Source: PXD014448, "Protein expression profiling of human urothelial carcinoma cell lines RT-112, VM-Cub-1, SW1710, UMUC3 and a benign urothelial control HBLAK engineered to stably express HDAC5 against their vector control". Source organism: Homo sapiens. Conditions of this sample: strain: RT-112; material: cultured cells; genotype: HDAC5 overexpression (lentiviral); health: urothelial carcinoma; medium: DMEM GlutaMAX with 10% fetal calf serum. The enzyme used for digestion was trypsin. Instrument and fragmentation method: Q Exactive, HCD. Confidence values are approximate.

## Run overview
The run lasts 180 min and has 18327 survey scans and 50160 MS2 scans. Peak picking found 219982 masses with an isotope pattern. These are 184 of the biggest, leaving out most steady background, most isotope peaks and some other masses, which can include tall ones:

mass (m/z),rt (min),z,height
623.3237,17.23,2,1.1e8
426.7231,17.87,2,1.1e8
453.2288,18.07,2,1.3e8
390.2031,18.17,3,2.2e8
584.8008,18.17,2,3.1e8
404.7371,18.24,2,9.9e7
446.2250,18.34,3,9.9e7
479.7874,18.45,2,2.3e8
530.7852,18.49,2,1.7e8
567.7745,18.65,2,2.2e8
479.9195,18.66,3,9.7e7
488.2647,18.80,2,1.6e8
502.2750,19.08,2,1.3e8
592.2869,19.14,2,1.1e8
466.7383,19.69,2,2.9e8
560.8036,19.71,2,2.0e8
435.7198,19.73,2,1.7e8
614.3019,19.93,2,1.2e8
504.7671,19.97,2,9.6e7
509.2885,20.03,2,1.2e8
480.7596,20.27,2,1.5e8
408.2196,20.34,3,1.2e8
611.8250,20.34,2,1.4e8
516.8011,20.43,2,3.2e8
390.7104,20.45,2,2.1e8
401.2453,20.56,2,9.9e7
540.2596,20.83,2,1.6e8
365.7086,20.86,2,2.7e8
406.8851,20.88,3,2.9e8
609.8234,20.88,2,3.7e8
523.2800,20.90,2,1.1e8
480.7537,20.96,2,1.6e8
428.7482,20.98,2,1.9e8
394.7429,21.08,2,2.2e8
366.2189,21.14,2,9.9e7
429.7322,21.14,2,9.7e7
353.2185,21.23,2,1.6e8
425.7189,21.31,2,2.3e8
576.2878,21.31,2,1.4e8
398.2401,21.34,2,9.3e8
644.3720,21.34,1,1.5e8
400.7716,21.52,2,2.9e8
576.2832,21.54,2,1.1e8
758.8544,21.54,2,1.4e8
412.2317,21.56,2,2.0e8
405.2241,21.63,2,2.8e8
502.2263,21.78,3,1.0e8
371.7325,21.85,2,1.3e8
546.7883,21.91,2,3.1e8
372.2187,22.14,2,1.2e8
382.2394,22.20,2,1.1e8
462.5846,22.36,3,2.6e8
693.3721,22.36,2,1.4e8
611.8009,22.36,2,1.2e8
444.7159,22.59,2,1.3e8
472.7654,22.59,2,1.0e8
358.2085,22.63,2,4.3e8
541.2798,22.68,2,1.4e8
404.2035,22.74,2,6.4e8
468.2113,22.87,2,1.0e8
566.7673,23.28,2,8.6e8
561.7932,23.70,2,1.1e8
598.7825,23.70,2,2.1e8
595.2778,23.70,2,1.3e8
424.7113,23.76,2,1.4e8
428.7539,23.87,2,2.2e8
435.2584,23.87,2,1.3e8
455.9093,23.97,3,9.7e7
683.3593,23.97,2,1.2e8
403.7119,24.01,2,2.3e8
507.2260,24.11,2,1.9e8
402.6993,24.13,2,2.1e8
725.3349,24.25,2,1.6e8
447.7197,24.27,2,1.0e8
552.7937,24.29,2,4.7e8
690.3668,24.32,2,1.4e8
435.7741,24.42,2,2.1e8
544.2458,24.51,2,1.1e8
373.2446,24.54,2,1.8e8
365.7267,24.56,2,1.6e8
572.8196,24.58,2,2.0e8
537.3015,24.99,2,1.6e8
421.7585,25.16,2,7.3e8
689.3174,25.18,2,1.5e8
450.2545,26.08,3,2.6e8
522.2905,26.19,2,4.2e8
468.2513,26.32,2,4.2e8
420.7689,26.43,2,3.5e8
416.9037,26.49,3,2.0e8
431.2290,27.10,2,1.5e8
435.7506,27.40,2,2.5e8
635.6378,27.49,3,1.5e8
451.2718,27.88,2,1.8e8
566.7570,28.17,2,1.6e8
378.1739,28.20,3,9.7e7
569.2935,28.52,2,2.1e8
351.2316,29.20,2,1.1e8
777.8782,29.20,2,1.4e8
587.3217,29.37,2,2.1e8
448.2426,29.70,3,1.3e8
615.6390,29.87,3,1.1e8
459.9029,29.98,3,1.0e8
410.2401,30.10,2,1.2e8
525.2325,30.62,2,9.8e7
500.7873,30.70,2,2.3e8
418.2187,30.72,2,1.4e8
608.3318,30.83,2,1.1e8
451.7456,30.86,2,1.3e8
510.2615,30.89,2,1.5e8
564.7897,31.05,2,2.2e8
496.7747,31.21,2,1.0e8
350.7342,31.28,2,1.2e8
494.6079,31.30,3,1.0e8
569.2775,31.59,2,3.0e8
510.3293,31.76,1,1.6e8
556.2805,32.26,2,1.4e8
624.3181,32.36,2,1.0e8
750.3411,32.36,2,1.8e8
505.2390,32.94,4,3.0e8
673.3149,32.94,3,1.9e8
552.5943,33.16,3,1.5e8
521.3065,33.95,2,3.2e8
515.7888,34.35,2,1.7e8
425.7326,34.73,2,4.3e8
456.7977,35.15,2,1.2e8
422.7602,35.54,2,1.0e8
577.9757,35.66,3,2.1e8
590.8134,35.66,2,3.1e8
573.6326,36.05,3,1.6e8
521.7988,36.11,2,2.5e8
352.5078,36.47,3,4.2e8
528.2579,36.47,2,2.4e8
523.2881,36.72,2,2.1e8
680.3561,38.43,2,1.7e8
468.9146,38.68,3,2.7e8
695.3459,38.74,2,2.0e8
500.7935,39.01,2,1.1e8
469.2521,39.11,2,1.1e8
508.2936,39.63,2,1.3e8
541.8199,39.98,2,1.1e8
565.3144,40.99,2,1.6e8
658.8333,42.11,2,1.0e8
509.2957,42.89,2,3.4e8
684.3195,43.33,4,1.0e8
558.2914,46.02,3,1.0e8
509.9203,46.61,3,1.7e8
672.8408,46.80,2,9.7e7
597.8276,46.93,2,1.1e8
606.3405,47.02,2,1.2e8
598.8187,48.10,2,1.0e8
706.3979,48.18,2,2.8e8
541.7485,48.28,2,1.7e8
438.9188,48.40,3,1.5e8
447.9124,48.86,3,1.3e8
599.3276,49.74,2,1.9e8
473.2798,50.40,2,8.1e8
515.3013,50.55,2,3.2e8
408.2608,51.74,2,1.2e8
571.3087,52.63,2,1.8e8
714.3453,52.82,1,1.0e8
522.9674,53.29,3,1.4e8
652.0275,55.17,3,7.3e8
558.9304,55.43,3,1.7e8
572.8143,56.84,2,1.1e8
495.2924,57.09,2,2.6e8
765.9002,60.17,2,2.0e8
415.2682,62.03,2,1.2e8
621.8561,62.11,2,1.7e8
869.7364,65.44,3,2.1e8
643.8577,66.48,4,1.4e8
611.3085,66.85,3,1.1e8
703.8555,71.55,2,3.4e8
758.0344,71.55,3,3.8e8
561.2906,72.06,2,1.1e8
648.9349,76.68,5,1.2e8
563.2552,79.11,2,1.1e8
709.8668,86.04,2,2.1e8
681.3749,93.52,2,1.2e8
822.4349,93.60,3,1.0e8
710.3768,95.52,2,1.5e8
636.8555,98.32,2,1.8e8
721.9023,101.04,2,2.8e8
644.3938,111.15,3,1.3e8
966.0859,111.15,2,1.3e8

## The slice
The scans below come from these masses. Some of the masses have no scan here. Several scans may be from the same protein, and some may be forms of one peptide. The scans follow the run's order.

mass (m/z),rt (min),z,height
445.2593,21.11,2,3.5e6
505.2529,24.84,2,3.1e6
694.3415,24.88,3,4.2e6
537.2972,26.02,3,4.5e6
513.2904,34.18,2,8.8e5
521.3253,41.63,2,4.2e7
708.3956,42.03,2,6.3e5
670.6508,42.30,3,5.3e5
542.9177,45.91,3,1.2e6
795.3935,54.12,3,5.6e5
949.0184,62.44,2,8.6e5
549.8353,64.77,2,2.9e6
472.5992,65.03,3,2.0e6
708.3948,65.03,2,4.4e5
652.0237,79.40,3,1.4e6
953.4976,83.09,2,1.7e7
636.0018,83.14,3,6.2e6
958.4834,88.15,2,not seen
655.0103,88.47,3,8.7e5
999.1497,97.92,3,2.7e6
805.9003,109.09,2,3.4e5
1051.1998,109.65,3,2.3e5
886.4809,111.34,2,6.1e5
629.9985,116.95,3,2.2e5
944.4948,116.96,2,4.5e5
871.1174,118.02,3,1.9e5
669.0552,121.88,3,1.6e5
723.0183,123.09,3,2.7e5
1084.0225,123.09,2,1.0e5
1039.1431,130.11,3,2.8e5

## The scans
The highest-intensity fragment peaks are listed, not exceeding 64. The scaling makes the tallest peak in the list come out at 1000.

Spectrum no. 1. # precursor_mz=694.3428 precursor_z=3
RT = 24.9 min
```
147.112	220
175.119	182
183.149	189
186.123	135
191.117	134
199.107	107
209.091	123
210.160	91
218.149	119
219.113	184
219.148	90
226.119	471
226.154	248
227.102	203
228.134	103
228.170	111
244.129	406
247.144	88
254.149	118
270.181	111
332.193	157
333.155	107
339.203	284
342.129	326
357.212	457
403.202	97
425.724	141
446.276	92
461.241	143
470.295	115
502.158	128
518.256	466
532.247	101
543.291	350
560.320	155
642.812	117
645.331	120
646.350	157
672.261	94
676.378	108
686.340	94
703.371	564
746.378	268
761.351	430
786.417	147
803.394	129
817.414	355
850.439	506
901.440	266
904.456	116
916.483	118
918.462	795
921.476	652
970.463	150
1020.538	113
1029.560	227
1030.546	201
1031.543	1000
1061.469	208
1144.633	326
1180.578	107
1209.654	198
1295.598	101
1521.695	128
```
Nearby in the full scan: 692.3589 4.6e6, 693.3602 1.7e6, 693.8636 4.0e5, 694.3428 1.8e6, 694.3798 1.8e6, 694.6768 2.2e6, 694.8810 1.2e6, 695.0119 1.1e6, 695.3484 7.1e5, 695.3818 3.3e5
Match: KVFANPEDC[+57.0215]VAFGKGENAK - near certain
Protein: Microsomal glutathione S-transferase 1 (MGST1, P10620)
Peaks accounted for:
- y1, 147.112
- b2-H2O, 210.160
- y2, 218.149
- b2, 228.170
- y3, 332.193
- internal FAN, 333.155
- internal PED, 342.129
- y8^2, 425.724
- b4, 446.276
- internal PEDC[+57.0215], 502.158
- y5, 518.256
- b5-NH3, 543.291
- b5, 560.320
- y6, 646.350
- internal PEDC[+57.0215]VA, 672.261
- y7-NH3, 686.340
- y7, 703.371
- y14^2, 761.351
- b7, 786.417
- y8, 850.439
- b8, 901.440
- y9-NH3, 904.456
- y9, 921.476
- y10, 1020.538
- b9, 1061.469
- y11, 1180.578
- y12, 1295.598
- y14, 1521.695

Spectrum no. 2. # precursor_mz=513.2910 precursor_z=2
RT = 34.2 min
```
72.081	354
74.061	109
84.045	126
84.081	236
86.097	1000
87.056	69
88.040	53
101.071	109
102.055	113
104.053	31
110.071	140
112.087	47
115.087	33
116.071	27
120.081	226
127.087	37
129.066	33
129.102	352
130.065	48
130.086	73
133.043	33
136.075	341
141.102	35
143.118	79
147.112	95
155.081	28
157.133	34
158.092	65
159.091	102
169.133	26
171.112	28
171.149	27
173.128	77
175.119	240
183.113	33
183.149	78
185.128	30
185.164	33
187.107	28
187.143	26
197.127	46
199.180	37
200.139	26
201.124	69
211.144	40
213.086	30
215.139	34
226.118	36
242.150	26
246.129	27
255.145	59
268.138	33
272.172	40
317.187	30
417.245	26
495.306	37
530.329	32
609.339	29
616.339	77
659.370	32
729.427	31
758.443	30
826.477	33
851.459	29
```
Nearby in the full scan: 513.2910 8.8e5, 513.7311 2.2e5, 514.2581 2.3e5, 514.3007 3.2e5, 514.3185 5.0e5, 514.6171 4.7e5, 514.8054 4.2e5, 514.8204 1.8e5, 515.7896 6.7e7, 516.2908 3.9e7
Match: [-17.0265]-QRVELLER - near certain
Protein: Nucleoprotein TPR (TPR, P12270)
Peaks accounted for:
- imm V, 72.081
- a1, 84.045
- imm L/I, 86.097
- imm Q, 101.071
- imm E, 102.055
- imm R-NH3, 112.087
- y1-NH3, 158.092
- y1, 175.119
- b2, 268.138
- y3, 417.245
- y4, 530.329
- b5, 609.339
- y5, 659.370
- y6, 758.443
- b7, 851.459

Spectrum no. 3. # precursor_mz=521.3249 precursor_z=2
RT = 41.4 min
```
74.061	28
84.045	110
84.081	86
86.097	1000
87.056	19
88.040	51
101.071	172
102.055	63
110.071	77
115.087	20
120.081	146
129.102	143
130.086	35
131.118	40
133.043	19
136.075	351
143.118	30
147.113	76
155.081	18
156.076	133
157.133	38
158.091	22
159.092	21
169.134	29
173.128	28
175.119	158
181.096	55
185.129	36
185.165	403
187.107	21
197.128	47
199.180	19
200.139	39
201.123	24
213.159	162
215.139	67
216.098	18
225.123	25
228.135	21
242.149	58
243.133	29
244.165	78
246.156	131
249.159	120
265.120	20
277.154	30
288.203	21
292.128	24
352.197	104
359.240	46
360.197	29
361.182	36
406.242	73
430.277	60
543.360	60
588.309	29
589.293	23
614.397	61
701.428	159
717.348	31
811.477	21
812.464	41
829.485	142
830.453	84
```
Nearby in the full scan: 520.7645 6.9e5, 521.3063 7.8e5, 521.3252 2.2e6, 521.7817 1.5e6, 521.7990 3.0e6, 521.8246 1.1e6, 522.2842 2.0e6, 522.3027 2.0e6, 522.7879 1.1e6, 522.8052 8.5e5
Match: VLQSALAAIR - near certain
Protein: Interleukin enhancer-binding factor 2 (ILF2, Q12905)
Peaks accounted for:
- imm Q-NH3, 84.045
- imm L/I, 86.097
- imm Q, 101.071
- internal AL-CO, 157.133
- y1-NH3, 158.091
- y1, 175.119
- internal AL, 185.129
- a2, 185.165
- b2, 213.159
- internal QS, 216.098
- internal LQ, 242.149
- y2, 288.203
- y3, 359.240
- y8-H2O^2, 406.242
- y4, 430.277
- y5, 543.360
- y6, 614.397
- y7, 701.428
- y8-H2O, 811.477
- y8-NH3, 812.464
- y8, 829.485

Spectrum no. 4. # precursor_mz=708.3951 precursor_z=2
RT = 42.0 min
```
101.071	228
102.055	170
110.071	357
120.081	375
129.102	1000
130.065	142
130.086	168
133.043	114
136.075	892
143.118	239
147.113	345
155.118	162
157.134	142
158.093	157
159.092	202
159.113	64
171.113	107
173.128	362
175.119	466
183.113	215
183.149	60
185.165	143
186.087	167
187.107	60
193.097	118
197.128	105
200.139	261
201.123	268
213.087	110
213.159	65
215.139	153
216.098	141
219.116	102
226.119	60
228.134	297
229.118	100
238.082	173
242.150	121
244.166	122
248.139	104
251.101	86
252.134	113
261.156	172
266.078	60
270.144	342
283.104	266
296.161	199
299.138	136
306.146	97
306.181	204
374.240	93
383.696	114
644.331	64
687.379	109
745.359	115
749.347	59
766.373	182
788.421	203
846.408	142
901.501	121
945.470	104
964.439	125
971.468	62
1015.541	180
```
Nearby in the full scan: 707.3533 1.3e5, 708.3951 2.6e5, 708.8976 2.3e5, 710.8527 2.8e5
Match: LSSLNLTNQALNK - near certain
Protein: C2 domain-containing protein 5 (C2CD5, Q86YS7)
Peaks accounted for:
- imm Q, 101.071
- y1-H2O, 129.102
- y1-NH3, 130.086
- y1, 147.113
- a2, 173.128
- b2-H2O, 183.113
- b2, 201.123
- y2, 261.156
- b3-H2O, 270.144
- y3, 374.240
- y6, 687.379
- y7, 788.421
- y8, 901.501
- y9, 1015.541

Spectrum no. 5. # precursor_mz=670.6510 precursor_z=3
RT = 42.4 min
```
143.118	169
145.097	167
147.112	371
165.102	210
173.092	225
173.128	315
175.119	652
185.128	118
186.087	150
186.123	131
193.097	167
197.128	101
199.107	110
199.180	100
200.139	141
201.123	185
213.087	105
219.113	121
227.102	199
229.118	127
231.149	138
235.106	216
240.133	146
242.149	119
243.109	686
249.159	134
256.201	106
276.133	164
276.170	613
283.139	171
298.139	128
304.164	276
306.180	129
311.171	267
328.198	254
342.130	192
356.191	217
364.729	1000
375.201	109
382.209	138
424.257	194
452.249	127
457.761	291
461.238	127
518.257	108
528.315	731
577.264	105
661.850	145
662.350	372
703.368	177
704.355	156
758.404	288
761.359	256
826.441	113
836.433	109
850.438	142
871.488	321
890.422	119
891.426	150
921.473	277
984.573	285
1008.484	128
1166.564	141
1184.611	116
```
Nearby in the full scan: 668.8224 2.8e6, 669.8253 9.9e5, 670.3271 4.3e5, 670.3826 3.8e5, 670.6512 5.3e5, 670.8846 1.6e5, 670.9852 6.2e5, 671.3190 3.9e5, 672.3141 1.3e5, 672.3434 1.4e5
Relative to scan 1, the neutral mass is about 71.08 Da lighter. Recurring here: scan 1's y1, y5, y7, y8, y9 and y14^2. Moved by the same mass: that scan's b4 to 375.201 (b3 here).
Match: [+57.0215]-VFANPEDC[+57.0215]VAFGKGENAK - likely
Protein: Microsomal glutathione S-transferase 1 (MGST1, P10620), if the peptide is right
Peaks accounted for:
- y1, 147.112
- y2-H2O, 200.139
- y2-NH3, 201.123
- a2, 276.170
- b2, 304.164
- b3, 375.201
- y4, 461.238
- y5, 518.257
- y7, 703.368
- y14^2, 761.359
- y8, 850.438
- y9, 921.473

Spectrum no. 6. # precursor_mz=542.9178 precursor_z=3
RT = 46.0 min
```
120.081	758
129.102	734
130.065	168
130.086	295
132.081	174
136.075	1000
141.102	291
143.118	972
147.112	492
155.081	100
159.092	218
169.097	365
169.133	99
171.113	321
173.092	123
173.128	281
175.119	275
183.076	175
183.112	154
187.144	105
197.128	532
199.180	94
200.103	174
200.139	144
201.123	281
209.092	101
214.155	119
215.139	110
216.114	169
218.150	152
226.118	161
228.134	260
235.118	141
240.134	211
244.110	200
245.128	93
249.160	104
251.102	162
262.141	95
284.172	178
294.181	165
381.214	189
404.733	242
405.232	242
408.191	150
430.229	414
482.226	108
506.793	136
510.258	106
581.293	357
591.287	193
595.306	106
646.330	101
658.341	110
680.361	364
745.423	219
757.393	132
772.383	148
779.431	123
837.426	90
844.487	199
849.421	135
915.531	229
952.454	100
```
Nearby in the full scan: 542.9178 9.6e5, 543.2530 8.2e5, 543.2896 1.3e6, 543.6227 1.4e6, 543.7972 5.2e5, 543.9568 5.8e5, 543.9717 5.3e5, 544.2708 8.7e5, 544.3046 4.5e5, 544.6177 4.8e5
Match: AVGWTC[+57.0215]DFVGSYHK - near certain
Protein: WD repeat-containing protein 75 (WDR75, Q8IWA0)
Peaks accounted for:
- imm F, 120.081
- y1-H2O, 129.102
- y1-NH3, 130.086
- imm Y, 136.075
- a2, 143.118
- y1, 147.112
- imm W, 159.092
- b2, 171.113
- a3, 200.139
- b3, 228.134
- y2, 284.172
- y5, 591.287
- y7, 837.426
- y8, 952.454
Apparently also in the isolation window: AQNKPFYVVAESFK, charge 3, m/z 543.29; its peaks: b2 200.103, y2 294.181, y3 381.214, y4 510.258, y5 581.293, y6 680.361, y7 779.431, b7 849.421

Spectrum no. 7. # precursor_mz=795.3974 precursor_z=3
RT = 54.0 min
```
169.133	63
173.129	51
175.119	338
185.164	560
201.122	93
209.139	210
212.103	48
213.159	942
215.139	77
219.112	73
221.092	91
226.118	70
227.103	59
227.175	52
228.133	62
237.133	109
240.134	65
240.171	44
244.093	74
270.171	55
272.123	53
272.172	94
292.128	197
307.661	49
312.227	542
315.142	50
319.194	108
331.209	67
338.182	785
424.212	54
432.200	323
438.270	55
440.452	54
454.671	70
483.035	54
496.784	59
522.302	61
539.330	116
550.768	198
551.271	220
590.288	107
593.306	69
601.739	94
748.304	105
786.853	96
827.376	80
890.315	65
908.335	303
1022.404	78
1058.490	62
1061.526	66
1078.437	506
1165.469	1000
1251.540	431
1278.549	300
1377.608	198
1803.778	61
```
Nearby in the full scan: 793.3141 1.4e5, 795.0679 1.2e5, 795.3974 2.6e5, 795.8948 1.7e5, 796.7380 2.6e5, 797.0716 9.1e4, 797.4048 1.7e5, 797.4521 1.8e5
Match: ADAYFVKVIVLSGLC[+57.0215]SNDC[+57.0215]PR - very likely
Protein: T-cell immunomodulatory protein (ITFG1, Q8TB96)
Peaks accounted for:
- y1, 175.119
- y2, 272.172
- internal VIV, 312.227
- y3, 432.200
- y7^2, 454.671
- y6, 748.304
- y7-H2O, 890.315
- y7, 908.335
- y9, 1078.437
- y10, 1165.469
- y11, 1278.549
- y12, 1377.608

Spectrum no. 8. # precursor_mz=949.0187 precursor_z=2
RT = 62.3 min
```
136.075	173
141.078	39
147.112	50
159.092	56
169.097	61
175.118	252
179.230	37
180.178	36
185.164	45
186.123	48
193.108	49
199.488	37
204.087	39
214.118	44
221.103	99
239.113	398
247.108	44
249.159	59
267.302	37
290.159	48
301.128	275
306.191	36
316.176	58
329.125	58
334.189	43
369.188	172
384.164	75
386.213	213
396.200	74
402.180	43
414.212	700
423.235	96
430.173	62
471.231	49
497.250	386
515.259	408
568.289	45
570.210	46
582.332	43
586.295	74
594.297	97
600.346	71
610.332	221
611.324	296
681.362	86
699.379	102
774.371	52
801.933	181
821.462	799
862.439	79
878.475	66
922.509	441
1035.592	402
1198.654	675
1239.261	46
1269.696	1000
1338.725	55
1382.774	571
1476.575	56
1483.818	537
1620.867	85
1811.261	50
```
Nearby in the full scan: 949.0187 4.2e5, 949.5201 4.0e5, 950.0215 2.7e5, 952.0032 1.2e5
Match: IYHTIAYLTPLPQPNR - near certain
Protein: Microsomal glutathione S-transferase 1 (MGST1, P10620)
Peaks accounted for:
- imm Y, 136.075
- y1, 175.118
- internal HT-H2O, 221.103
- internal HT, 239.113
- a2, 249.159
- internal YH, 301.128
- y3-NH3, 369.188
- y3, 386.213
- b3-H2O, 396.200
- b3, 414.212
- internal HTIA, 423.235
- b4-H2O, 497.250
- b4, 515.259
- y5-NH3, 594.297
- b5-H2O, 610.332
- y5, 611.324
- b6, 699.379
- y14-H2O^2, 801.933
- y7, 821.462
- b7, 862.439
- y8, 922.509
- y9, 1035.592
- y10, 1198.654
- y11, 1269.696
- y12, 1382.774
- y13, 1483.818
- y14, 1620.867

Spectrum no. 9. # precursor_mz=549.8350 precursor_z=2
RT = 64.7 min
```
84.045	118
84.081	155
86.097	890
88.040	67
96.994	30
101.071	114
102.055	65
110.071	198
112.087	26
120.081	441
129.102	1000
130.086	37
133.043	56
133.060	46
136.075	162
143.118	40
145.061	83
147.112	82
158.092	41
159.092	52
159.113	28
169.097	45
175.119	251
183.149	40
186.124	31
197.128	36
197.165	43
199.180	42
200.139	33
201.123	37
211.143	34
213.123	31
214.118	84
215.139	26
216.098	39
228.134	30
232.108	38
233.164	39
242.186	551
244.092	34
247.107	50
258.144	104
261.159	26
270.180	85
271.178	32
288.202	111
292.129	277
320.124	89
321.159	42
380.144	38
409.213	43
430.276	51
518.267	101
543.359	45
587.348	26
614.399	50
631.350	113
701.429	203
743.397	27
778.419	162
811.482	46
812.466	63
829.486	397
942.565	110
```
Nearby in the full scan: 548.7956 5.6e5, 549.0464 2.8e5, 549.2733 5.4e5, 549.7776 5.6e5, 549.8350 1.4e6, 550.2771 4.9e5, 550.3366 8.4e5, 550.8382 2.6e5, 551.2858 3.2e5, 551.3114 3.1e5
Against scan 3, the neutral mass is about 57.02 Da heavier. Recurring here: that scan's y1, y2, y4, y5, y6, y7 and y8. Shifted by that mass: that scan's b2 to 270.180.
Match: [+57.0215]-VLQSALAAIR - likely
Protein: Interleukin enhancer-binding factor 2 (ILF2, Q12905), if the peptide is right
Peaks accounted for:
- imm Q-NH3, 84.045
- imm L/I, 86.097
- imm Q, 101.071
- imm R-NH3, 112.087
- a1, 129.102
- y1-NH3, 158.092
- y1, 175.119
- internal QS, 216.098
- a2, 242.186
- b2, 270.180
- y2-NH3, 271.178
- y2, 288.202
- y4, 430.276
- y5, 543.359
- y6, 614.399
- y7, 701.429
- y8-NH3, 812.466
- y8, 829.486
- y9, 942.565

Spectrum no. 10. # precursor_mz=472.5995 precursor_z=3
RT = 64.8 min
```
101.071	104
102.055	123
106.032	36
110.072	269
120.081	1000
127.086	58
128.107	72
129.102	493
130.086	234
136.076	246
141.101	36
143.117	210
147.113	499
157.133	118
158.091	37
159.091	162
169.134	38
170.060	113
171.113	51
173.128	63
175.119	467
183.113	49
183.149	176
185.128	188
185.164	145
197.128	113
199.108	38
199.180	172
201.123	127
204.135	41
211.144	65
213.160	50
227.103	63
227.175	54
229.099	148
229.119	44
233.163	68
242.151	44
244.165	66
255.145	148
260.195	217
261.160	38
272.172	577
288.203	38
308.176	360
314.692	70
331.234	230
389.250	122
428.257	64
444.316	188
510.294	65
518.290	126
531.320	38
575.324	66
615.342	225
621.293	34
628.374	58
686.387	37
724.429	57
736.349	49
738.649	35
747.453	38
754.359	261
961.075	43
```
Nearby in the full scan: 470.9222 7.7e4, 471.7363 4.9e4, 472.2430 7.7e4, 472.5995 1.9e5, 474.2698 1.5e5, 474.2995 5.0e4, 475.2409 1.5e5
Same neutral mass as scan 4, in a different charge state, but 23 min later. The peaks in common include that scan's b2, y1 and y2.
Match: LSSLNLTNQALNK - very likely
Protein: C2 domain-containing protein 5 (C2CD5, Q86YS7)
Peaks accounted for:
- imm Q, 101.071
- y1-H2O, 129.102
- y1-NH3, 130.086
- y1, 147.113
- a2, 173.128
- b2-H2O, 183.113
- b2, 201.123
- y2, 261.160
- y4-NH3, 428.257
- b6, 628.374

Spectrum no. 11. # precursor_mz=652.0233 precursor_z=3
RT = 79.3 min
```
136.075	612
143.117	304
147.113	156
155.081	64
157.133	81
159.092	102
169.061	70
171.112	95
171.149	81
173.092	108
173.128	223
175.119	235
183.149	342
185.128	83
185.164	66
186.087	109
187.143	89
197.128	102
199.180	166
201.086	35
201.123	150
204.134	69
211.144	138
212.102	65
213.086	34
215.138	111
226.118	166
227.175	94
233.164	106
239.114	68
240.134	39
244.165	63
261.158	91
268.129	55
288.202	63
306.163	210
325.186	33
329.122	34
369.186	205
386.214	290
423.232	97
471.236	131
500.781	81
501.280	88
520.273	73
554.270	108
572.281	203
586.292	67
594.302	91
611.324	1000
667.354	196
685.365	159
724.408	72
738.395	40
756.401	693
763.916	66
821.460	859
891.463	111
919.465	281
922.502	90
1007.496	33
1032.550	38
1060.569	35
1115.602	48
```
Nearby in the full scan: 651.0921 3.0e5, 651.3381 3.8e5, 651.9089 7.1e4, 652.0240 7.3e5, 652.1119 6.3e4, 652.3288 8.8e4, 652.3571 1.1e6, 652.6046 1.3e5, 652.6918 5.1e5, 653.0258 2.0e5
Against scan 8, this peptide measures about 57.03 Da heavier. Recurring here: that scan's y1, y3, y5, y7 and y8. Shifted by that mass: scan 8's b3 to 471.236, b4 to 572.281, b6 to 756.401, b7 to 919.465.
Match: [+57.0215]-IYHTIAYLTPLPQPNR - very likely
Protein: Microsomal glutathione S-transferase 1 (MGST1, P10620)
Peaks accounted for:
- imm Y, 136.075
- a1, 143.117
- internal IA-CO, 157.133
- b1, 171.112
- y1, 175.119
- internal PL-CO, 183.149
- internal IA, 185.128
- internal TI-CO, 187.143
- internal TI-H2O, 197.128
- internal PL, 211.144
- internal PN, 212.102
- internal TI, 215.138
- internal PQ, 226.118
- internal HT, 239.114
- y5^2, 306.163
- y3-NH3, 369.186
- y3, 386.214
- internal HTIA, 423.232
- b3, 471.236
- b4-H2O, 554.270
- b4, 572.281
- y5-NH3, 594.302
- y5, 611.324
- b5-H2O, 667.354
- b5, 685.365
- y6, 724.408
- b6-H2O, 738.395
- b6, 756.401
- y7, 821.460
- b7, 919.465
- y8, 922.502
- b8, 1032.550

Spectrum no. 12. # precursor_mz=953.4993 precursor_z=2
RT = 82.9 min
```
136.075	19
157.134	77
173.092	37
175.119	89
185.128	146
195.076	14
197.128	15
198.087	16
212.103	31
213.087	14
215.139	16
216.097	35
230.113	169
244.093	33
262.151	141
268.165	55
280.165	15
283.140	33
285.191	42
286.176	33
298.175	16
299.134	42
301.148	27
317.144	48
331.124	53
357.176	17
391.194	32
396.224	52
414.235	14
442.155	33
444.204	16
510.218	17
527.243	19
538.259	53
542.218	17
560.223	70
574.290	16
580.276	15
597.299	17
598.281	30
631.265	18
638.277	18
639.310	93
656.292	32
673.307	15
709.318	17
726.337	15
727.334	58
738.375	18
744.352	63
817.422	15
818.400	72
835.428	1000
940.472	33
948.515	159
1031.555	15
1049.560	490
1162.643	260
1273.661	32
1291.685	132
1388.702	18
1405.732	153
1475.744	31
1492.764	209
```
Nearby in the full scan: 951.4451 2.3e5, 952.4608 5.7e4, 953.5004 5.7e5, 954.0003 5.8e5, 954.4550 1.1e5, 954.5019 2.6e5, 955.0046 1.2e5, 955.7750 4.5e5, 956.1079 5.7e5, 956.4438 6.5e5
Match: LATQSNEITIPVTFESR - near certain
Protein: Heat shock protein beta-1 (HSPB1, P04792)
Peaks accounted for:
- a2, 157.134
- internal AT, 173.092
- y1, 175.119
- b2, 185.128
- internal PV, 197.128
- internal QS-H2O, 198.087
- internal TQ-H2O, 212.103
- internal IT, 215.139
- internal QS, 216.097
- internal TQ, 230.113
- internal NE, 244.093
- y2, 262.151
- b3-H2O, 268.165
- internal PVT-H2O, 280.165
- internal ATQ-H2O, 283.140
- b3, 286.176
- internal PVT, 298.175
- internal TQS-H2O, 299.134
- internal ATQ, 301.148
- internal TQS, 317.144
- internal SNE, 331.124
- internal NEI, 357.176
- y3, 391.194
- b4-H2O, 396.224
- b4, 414.235
- y4, 538.259
- internal PVTFE, 574.290
- b6-H2O, 597.299
- b6-NH3, 598.281
- y5, 639.310
- b7-H2O, 726.337
- y6, 738.375
- b7, 744.352
- y7-H2O, 817.422
- y7-NH3, 818.400
- y7, 835.428
- b9-H2O, 940.472
- y8, 948.515
- y9-H2O, 1031.555
- y9, 1049.560
- y10, 1162.643
- y11, 1291.685
- y12-NH3, 1388.702
- y12, 1405.732
- y13-NH3, 1475.744
- y13, 1492.764

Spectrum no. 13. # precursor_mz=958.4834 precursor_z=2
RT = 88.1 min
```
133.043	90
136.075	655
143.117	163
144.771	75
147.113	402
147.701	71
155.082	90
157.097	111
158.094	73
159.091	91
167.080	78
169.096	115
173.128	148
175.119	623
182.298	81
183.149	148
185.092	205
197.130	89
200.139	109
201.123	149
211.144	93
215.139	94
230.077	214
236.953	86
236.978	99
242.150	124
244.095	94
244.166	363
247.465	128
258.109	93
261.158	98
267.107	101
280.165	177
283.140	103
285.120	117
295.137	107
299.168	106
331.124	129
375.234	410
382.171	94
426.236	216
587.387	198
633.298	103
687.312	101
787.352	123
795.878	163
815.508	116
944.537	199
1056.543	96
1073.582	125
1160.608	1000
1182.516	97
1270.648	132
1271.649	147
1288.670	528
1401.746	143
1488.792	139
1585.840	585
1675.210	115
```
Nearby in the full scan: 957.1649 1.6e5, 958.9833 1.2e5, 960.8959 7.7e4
Match: DGGTPSLQSEEEVLVTVR - near certain
Protein: Protocadherin Fat 2 (FAT2, Q9NYQ8)
Peaks accounted for:
- internal PS-CO, 157.097
- y1-NH3, 158.094
- internal PS-H2O, 167.080
- internal SL-CO, 173.128
- y1, 175.119
- internal PS, 185.092
- internal SL, 201.123
- b3, 230.077
- internal LQ, 242.150
- b4, 331.124
- y3, 375.234
- internal PSLQ, 426.236
- y5, 587.387
- y8, 944.537
- y9, 1073.582
- y10, 1160.608
- y11-NH3, 1271.649
- y11, 1288.670
- y12, 1401.746
- y13, 1488.792
- y14, 1585.840

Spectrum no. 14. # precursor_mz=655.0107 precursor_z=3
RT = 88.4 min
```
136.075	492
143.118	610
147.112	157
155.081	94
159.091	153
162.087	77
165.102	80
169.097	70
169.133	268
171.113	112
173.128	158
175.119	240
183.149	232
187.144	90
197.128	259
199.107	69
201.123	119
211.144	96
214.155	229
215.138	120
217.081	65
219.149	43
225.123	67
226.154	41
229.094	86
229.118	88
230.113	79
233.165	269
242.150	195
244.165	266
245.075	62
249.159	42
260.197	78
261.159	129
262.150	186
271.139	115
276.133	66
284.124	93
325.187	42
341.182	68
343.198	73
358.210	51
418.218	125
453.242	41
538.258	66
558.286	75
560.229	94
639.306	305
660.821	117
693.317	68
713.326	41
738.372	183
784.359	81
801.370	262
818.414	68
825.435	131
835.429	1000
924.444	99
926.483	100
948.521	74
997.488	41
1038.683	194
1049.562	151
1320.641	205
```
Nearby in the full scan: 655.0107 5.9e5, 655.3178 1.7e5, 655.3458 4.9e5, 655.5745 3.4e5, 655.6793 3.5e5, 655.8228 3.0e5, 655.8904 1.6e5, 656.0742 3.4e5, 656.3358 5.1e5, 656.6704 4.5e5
Against scan 12, this peptide measures about 57.03 Da heavier. Shared peaks include scan 12's y1, y2, y4, y5, y6, y7, y8 and y9. Shifted by that mass: scan 12's b2 to 242.150, b3 to 343.198, b7 to 801.370.
Match: [+57.0215]-LATQSNEITIPVTFESR - very likely
Protein: Heat shock protein beta-1 (HSPB1, P04792)
Peaks accounted for:
- a1, 143.118
- internal PV-CO, 169.133
- b1, 171.113
- internal VT-CO, 173.128
- y1, 175.119
- internal IP-CO, 183.149
- internal IT-CO, 187.144
- internal PV, 197.128
- internal VT, 201.123
- internal IP, 211.144
- a2, 214.155
- internal IT, 215.138
- internal ES, 217.081
- internal TQ, 230.113
- b2, 242.150
- y2, 262.150
- b3-H2O, 325.187
- b3, 343.198
- y7^2, 418.218
- b4-H2O, 453.242
- y4, 538.258
- b5, 558.286
- y5, 639.306
- y6, 738.372
- b7, 801.370
- y7-NH3, 818.414
- y7, 835.429
- y8, 948.521
- b9-H2O, 997.488
- y9, 1049.562

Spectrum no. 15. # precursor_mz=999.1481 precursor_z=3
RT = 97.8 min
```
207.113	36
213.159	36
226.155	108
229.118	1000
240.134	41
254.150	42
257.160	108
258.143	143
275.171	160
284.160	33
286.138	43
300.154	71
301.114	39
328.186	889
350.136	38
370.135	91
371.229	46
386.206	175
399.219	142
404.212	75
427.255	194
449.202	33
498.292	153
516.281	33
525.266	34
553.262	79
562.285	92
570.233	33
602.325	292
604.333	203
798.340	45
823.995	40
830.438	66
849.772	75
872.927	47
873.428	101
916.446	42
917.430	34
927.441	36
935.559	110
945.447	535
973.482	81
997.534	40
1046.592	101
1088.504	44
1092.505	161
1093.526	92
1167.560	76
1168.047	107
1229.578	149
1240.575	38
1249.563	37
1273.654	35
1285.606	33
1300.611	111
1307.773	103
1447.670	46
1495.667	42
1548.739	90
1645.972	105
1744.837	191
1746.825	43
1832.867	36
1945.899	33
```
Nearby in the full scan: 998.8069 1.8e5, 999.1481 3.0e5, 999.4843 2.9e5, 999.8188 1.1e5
Match: DLVVAYGTTENSPVTFAHFPEDTVEQK isolated at M+1 - likely; else DLVVAYGTTEN[+0.9840]SPVTFAHFPEDTVEQK - long shot
Either deamidation, or the instrument picked a heavier isotope.
Protein: Medium-chain acyl-CoA ligase ACSF2, mitochondrial (ACSF2, Q96CM8), if the peptide is right
Fragments explained for the leading candidate:
- internal LV, 213.159
- b2, 229.118
- y2-H2O, 257.160
- y2-NH3, 258.143
- y2, 275.171
- internal SPV, 284.160
- b3, 328.186
- y3-H2O, 386.206
- y3, 404.212
- b4, 427.255
- b5, 498.292
- internal PVTFA, 516.281
- y5, 604.333
- y15^2, 872.927
- y15^2+i, 873.428
- y16^2, 916.446
- y8-H2O, 927.441
- y8, 945.447
- y17^2, 973.482
- y19^2, 1088.504
- y9, 1092.505
- y21^2, 1167.560
- y10, 1229.578
- y22-NH3^2, 1240.575
- y11, 1300.611
- y12, 1447.670
- y13, 1548.739
- y15, 1744.837
- y17, 1945.899

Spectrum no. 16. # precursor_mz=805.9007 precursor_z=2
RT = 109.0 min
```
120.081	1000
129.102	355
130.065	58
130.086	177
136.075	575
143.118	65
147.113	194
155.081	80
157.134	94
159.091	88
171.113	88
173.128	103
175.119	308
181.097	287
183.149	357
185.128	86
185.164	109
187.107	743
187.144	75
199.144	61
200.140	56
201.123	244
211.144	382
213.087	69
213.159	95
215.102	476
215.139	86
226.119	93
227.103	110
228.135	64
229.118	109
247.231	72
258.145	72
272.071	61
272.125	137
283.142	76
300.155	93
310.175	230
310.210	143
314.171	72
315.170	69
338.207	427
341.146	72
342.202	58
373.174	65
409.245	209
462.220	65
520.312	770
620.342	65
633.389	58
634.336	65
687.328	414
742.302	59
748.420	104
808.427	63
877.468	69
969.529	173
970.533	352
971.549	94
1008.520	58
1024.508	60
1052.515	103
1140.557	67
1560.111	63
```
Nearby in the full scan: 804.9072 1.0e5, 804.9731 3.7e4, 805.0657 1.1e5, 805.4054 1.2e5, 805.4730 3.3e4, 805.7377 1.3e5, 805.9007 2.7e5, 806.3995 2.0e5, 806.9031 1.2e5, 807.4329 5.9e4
Match: DVGSLDFEDLPLYK - near certain
Protein: Lysophospholipase D GDPD3 (GDPD3, Q7L5L3)
Peaks accounted for:
- imm F, 120.081
- y1-H2O, 129.102
- y1-NH3, 130.086
- imm Y, 136.075
- y1, 147.113
- internal SL-CO, 173.128
- internal LP-CO, 183.149
- a2, 187.107
- internal SL, 201.123
- internal LP, 211.144
- b2, 215.102
- internal LD, 229.118
- internal GSL, 258.145
- b3, 272.125
- y2, 310.175
- b4-H2O, 341.146
- y4, 520.312
- y5, 633.389
- y6, 748.420
- y7, 877.468

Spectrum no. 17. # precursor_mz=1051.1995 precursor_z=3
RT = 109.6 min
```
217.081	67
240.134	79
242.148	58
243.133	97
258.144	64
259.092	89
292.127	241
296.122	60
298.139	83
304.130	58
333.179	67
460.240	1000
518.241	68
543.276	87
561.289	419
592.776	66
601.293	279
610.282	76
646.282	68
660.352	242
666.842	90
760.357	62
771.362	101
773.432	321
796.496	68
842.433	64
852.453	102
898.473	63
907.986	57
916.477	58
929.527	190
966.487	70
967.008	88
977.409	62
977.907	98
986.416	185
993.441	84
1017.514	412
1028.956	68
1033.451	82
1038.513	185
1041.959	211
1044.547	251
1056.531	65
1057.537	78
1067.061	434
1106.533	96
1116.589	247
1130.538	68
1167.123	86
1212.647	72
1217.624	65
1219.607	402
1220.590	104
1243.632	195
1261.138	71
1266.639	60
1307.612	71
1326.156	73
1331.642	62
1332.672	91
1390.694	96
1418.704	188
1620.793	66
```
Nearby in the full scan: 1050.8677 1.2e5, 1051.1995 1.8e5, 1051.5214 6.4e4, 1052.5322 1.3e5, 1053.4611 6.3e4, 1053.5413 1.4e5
Match: K[+58.0055]ILGQEGDASYLASEISTWDGVIVTPSEK - long shot
Protein: Interleukin enhancer-binding factor 2 (ILF2, Q12905), if the peptide is right
Peaks accounted for:
- y2-H2O, 258.144
- y4, 460.240
- y5-H2O, 543.276
- y5, 561.289
- y6, 660.352
- y7, 773.432
- y9, 929.527
- y18^2, 966.487
- y10, 1044.547
- b10, 1057.537
- y11-H2O, 1212.647
- b11, 1220.590
- y13, 1418.704
- b15, 1620.793

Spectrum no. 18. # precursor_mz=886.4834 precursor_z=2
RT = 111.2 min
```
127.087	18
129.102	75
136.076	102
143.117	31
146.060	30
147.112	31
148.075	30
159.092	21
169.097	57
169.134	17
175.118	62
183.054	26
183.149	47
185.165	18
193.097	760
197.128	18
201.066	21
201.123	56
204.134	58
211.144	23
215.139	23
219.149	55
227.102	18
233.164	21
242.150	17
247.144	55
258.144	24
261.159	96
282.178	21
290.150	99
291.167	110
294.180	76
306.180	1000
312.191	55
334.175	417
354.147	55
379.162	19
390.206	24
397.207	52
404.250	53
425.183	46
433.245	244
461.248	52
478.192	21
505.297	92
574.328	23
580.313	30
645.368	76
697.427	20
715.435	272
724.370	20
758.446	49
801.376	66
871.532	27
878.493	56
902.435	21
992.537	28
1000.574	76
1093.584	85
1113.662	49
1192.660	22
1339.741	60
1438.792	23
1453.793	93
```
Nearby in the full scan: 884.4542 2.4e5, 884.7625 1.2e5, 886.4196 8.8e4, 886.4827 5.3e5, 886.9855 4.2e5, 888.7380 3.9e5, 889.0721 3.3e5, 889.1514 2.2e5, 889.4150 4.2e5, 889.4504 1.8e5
Match: [+57.0215]-YIVFVTNYPLTISGK - likely
Protein: Medium-chain acyl-CoA ligase ACSF2, mitochondrial (ACSF2, Q96CM8), if the peptide is right
Peaks accounted for:
- y1-H2O, 129.102
- imm Y, 136.076
- y1, 147.112
- internal PL-CO, 183.149
- a1, 193.097
- internal LT-H2O, 197.128
- internal VT, 201.123
- y2, 204.134
- internal PL, 211.144
- internal LT, 215.139
- internal VF-CO, 219.149
- internal VF, 247.144
- internal ISG, 258.144
- y3, 291.167
- internal PLT-H2O, 294.180
- a2, 306.180
- internal PLT, 312.191
- b2, 334.175
- internal TNY, 379.162
- y4, 404.250
- b3, 433.245
- y5, 505.297
- b4, 580.313
- y7-H2O, 697.427
- y7, 715.435
- y8, 878.493
- y9, 992.537
- y10, 1093.584
- y11, 1192.660
- y12, 1339.741
- y13, 1438.792

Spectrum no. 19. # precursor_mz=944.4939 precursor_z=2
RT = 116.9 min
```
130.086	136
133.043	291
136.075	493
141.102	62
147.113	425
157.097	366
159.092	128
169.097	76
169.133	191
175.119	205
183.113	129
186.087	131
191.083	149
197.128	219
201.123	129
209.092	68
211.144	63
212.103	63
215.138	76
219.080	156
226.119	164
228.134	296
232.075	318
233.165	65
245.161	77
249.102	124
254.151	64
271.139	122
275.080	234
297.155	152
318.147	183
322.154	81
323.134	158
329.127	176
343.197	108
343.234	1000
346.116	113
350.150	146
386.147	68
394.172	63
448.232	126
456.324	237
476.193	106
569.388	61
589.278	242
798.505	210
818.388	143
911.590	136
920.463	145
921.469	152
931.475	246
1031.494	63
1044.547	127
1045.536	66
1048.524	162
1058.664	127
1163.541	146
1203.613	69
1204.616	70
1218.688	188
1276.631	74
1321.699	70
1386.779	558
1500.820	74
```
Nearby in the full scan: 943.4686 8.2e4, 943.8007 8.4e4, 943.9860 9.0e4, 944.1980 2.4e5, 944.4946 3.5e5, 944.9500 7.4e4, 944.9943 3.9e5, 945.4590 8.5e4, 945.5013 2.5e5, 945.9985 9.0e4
Match: GVAC[+57.0215]NPAC[+57.0215]FITQLLPVK - near certain
Protein: Alpha-galactosidase A (GLA, P06280)
Peaks accounted for:
- y1-NH3, 130.086
- imm C(cam), 133.043
- y1, 147.113
- b2, 157.097
- b3, 228.134
- internal PAC[+57.0215], 329.127
- internal ITQ, 343.197
- y3, 343.234
- internal AC[+57.0215]N, 346.116
- internal PAC[+57.0215]F, 476.193
- internal PAC[+57.0215]FI, 589.278
- y7, 798.505
- y8, 911.590
- y9, 1058.664
- y10, 1218.688
- y12, 1386.779
- y13, 1500.820

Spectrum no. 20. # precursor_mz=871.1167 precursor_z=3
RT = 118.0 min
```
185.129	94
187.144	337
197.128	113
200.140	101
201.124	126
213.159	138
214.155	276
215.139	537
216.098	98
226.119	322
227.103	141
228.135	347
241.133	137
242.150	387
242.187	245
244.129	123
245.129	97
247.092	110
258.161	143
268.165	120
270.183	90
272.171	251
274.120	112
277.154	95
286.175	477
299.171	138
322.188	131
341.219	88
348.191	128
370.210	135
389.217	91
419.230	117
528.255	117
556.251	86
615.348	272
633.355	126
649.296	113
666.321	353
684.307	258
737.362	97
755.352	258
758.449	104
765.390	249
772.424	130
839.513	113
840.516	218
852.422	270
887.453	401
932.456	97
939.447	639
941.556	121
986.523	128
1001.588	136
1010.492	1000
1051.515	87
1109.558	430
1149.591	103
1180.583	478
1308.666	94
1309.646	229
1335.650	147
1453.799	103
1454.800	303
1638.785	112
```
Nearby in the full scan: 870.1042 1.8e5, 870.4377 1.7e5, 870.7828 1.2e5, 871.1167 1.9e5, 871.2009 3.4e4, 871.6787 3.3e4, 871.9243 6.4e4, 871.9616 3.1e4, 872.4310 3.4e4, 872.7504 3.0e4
Match: TLALYALPQSGWQAVASSVNTEFR isolated at M+2 - near certain
Protein: E3 ubiquitin-protein ligase TM129 (TMEM129, A0AVI4)
Peaks accounted for:
- internal LA, 185.129
- a2, 187.144
- b2-H2O, 197.128
- b2, 215.139
- internal QS, 216.098
- y3^2, 226.119
- internal AVA, 242.150
- b3-H2O, 268.165
- internal LY, 277.154
- b3, 286.175
- internal QAV, 299.171
- y2, 322.188
- internal ALY, 348.191
- internal QAVA, 370.210
- internal ALYA, 419.230
- internal PQSGW, 556.251
- b6-H2O, 615.348
- b6, 633.355
- y5-NH3, 649.296
- y5, 666.321
- internal PQSGWQ, 684.307
- y6, 765.390
- y7, 852.422
- y17^2, 932.456
- y8, 939.447
- y9, 1010.492
- y10, 1109.558
- y11, 1180.583
- y12, 1308.666
- y15, 1638.785

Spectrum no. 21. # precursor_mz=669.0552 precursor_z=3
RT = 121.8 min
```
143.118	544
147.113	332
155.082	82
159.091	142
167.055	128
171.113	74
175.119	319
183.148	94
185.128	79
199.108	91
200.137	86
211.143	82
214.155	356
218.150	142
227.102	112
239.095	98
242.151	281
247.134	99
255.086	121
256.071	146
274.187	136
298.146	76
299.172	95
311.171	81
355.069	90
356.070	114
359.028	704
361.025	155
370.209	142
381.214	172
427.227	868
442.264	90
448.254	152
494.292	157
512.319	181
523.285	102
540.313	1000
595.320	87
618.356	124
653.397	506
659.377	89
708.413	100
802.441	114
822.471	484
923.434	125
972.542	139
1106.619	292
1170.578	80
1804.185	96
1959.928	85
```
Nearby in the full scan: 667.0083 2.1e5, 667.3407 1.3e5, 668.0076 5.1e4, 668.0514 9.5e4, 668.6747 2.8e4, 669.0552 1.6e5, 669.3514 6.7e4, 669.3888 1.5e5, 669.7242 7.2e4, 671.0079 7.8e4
Match: [+57.0215]-IAGAGLLFVGGGIGGTILYAK - very likely
Protein: MICOS complex subunit MIC60 (IMMT, Q16891)
Peaks accounted for:
- a1, 143.118
- y1, 147.113
- b1, 171.113
- y2-H2O, 200.137
- a2, 214.155
- y2, 218.150
- b2, 242.151
- b3, 299.172
- b4, 370.209
- y3, 381.214
- b5, 427.227
- y4, 494.292
- a6, 512.319
- b6, 540.313
- b7, 653.397
- y8, 822.471
- y12, 1106.619

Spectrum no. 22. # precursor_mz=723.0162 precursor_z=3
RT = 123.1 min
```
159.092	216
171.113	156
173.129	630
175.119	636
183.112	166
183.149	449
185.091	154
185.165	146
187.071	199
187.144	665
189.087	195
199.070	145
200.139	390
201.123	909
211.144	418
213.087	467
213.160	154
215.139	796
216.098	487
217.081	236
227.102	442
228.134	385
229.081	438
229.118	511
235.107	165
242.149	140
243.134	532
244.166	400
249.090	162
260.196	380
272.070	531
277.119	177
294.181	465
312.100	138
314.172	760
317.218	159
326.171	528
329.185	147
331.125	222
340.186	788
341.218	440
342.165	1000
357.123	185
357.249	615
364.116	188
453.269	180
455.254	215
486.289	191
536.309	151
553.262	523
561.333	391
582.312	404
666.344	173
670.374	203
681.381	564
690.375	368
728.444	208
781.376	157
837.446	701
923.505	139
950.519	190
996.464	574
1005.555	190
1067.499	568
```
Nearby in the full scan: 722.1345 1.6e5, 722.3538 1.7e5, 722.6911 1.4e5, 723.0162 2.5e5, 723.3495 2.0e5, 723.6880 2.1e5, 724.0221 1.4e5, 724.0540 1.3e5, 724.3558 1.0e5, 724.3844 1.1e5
Match: [+42.0106]-ADILSQSETLASQDLSGDFK - very likely
Protein: Kanadaptin (SLC4A1AP, Q9BWU0)
Peaks accounted for:
- b2, 229.081
- y2, 294.181
- a3, 314.172
- internal LSQ, 329.185
- internal SQD, 331.125
- b3, 342.165
- b4, 455.254
- y5, 553.262
- y6, 666.344
- y7, 781.376
- y9, 996.464
- y10, 1067.499

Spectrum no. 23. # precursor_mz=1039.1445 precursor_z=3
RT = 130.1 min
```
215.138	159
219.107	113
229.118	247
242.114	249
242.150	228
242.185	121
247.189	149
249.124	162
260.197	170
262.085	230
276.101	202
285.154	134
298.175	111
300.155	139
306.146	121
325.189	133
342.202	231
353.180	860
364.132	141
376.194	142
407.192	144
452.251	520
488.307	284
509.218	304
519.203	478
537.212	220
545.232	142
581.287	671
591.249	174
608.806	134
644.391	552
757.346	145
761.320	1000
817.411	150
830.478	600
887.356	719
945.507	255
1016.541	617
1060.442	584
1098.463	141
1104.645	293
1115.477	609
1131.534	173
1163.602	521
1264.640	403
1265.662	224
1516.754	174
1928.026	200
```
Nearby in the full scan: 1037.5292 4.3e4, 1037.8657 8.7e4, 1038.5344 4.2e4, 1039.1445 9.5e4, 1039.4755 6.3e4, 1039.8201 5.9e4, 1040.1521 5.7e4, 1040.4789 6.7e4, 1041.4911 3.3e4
Match: TC[+57.0215]AGFPGSFGYYDIDAQTFADWGVDLLK isolated at M+1 - very likely
Protein: Alpha-galactosidase A (GLA, P06280)
Peaks accounted for:
- internal PGS, 242.114
- y2-H2O, 242.185
- y2, 260.197
- b2, 262.085
- internal IDA, 300.155
- internal DLL, 342.202
- y4, 488.307
- a5, 509.218
- b5-H2O, 519.203
- b5, 537.212
- y6, 644.391
- y7, 830.478
- y8, 945.507
- y9, 1016.541
- y10, 1163.602
- y11, 1264.640

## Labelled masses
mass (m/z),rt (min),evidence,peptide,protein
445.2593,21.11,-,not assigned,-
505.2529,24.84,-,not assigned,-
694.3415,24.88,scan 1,KVFANPEDC[+57.0215]VAFGKGENAK,MGST1
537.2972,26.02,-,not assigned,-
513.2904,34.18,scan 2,[-17.0265]-QRVELLER,TPR
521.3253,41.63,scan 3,VLQSALAAIR,ILF2
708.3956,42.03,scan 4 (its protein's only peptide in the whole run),LSSLNLTNQALNK,C2CD5 (rests on one peptide)
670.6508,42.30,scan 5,[+57.0215]-VFANPEDC[+57.0215]VAFGKGENAK (uncertain),"MGST1, if the peptide is right"
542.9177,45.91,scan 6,AVGWTC[+57.0215]DFVGSYHK,WDR75
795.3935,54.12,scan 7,ADAYFVKVIVLSGLC[+57.0215]SNDC[+57.0215]PR,ITFG1
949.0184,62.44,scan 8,IYHTIAYLTPLPQPNR,MGST1
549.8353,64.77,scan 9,[+57.0215]-VLQSALAAIR (uncertain),"ILF2, if the peptide is right"
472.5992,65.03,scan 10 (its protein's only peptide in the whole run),LSSLNLTNQALNK,C2CD5 (rests on one peptide)
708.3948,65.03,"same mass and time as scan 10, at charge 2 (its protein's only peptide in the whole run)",LSSLNLTNQALNK,C2CD5 (rests on one peptide)
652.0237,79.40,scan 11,[+57.0215]-IYHTIAYLTPLPQPNR,MGST1
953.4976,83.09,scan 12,LATQSNEITIPVTFESR,HSPB1
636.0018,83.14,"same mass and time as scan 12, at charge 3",LATQSNEITIPVTFESR,HSPB1
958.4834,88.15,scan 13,DGGTPSLQSEEEVLVTVR,FAT2
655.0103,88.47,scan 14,[+57.0215]-LATQSNEITIPVTFESR,HSPB1
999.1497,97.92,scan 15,DLVVAYGTTENSPVTFAHFPEDTVEQK isolated at M+1 (uncertain),"ACSF2, if the peptide is right"
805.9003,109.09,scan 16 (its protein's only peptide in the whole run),DVGSLDFEDLPLYK,GDPD3 (rests on one peptide)
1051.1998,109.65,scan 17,K[+58.0055]ILGQEGDASYLASEISTWDGVIVTPSEK (only a guess),"ILF2, if the peptide is right"
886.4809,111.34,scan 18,[+57.0215]-YIVFVTNYPLTISGK (uncertain),"ACSF2, if the peptide is right"
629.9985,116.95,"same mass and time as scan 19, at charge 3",GVAC[+57.0215]NPAC[+57.0215]FITQLLPVK,GLA
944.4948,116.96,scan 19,GVAC[+57.0215]NPAC[+57.0215]FITQLLPVK,GLA
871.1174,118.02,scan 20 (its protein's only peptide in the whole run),TLALYALPQSGWQAVASSVNTEFR isolated at M+2,TMEM129 (rests on one peptide)
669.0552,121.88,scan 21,[+57.0215]-IAGAGLLFVGGGIGGTILYAK,IMMT
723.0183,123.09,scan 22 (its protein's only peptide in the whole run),[+42.0106]-ADILSQSETLASQDLSGDFK,SLC4A1AP (rests on one peptide)
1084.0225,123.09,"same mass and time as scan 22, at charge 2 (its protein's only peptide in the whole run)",[+42.0106]-ADILSQSETLASQDLSGDFK,SLC4A1AP (rests on one peptide)
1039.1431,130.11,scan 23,TC[+57.0215]AGFPGSFGYYDIDAQTFADWGVDLLK isolated at M+1,GLA

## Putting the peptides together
- Scans 1, 8 and 11: 2 peptides of Microsomal glutathione S-transferase 1 (MGST1, P10620). These scans cover residues 42-60 and 115-130 of its 155 residues. Scan 5 may belong here too.
- Scans 19 and 23: 2 peptides of Alpha-galactosidase A (GLA, P06280). These scans cover residues 141-168 and 375-391 of its 429 residues.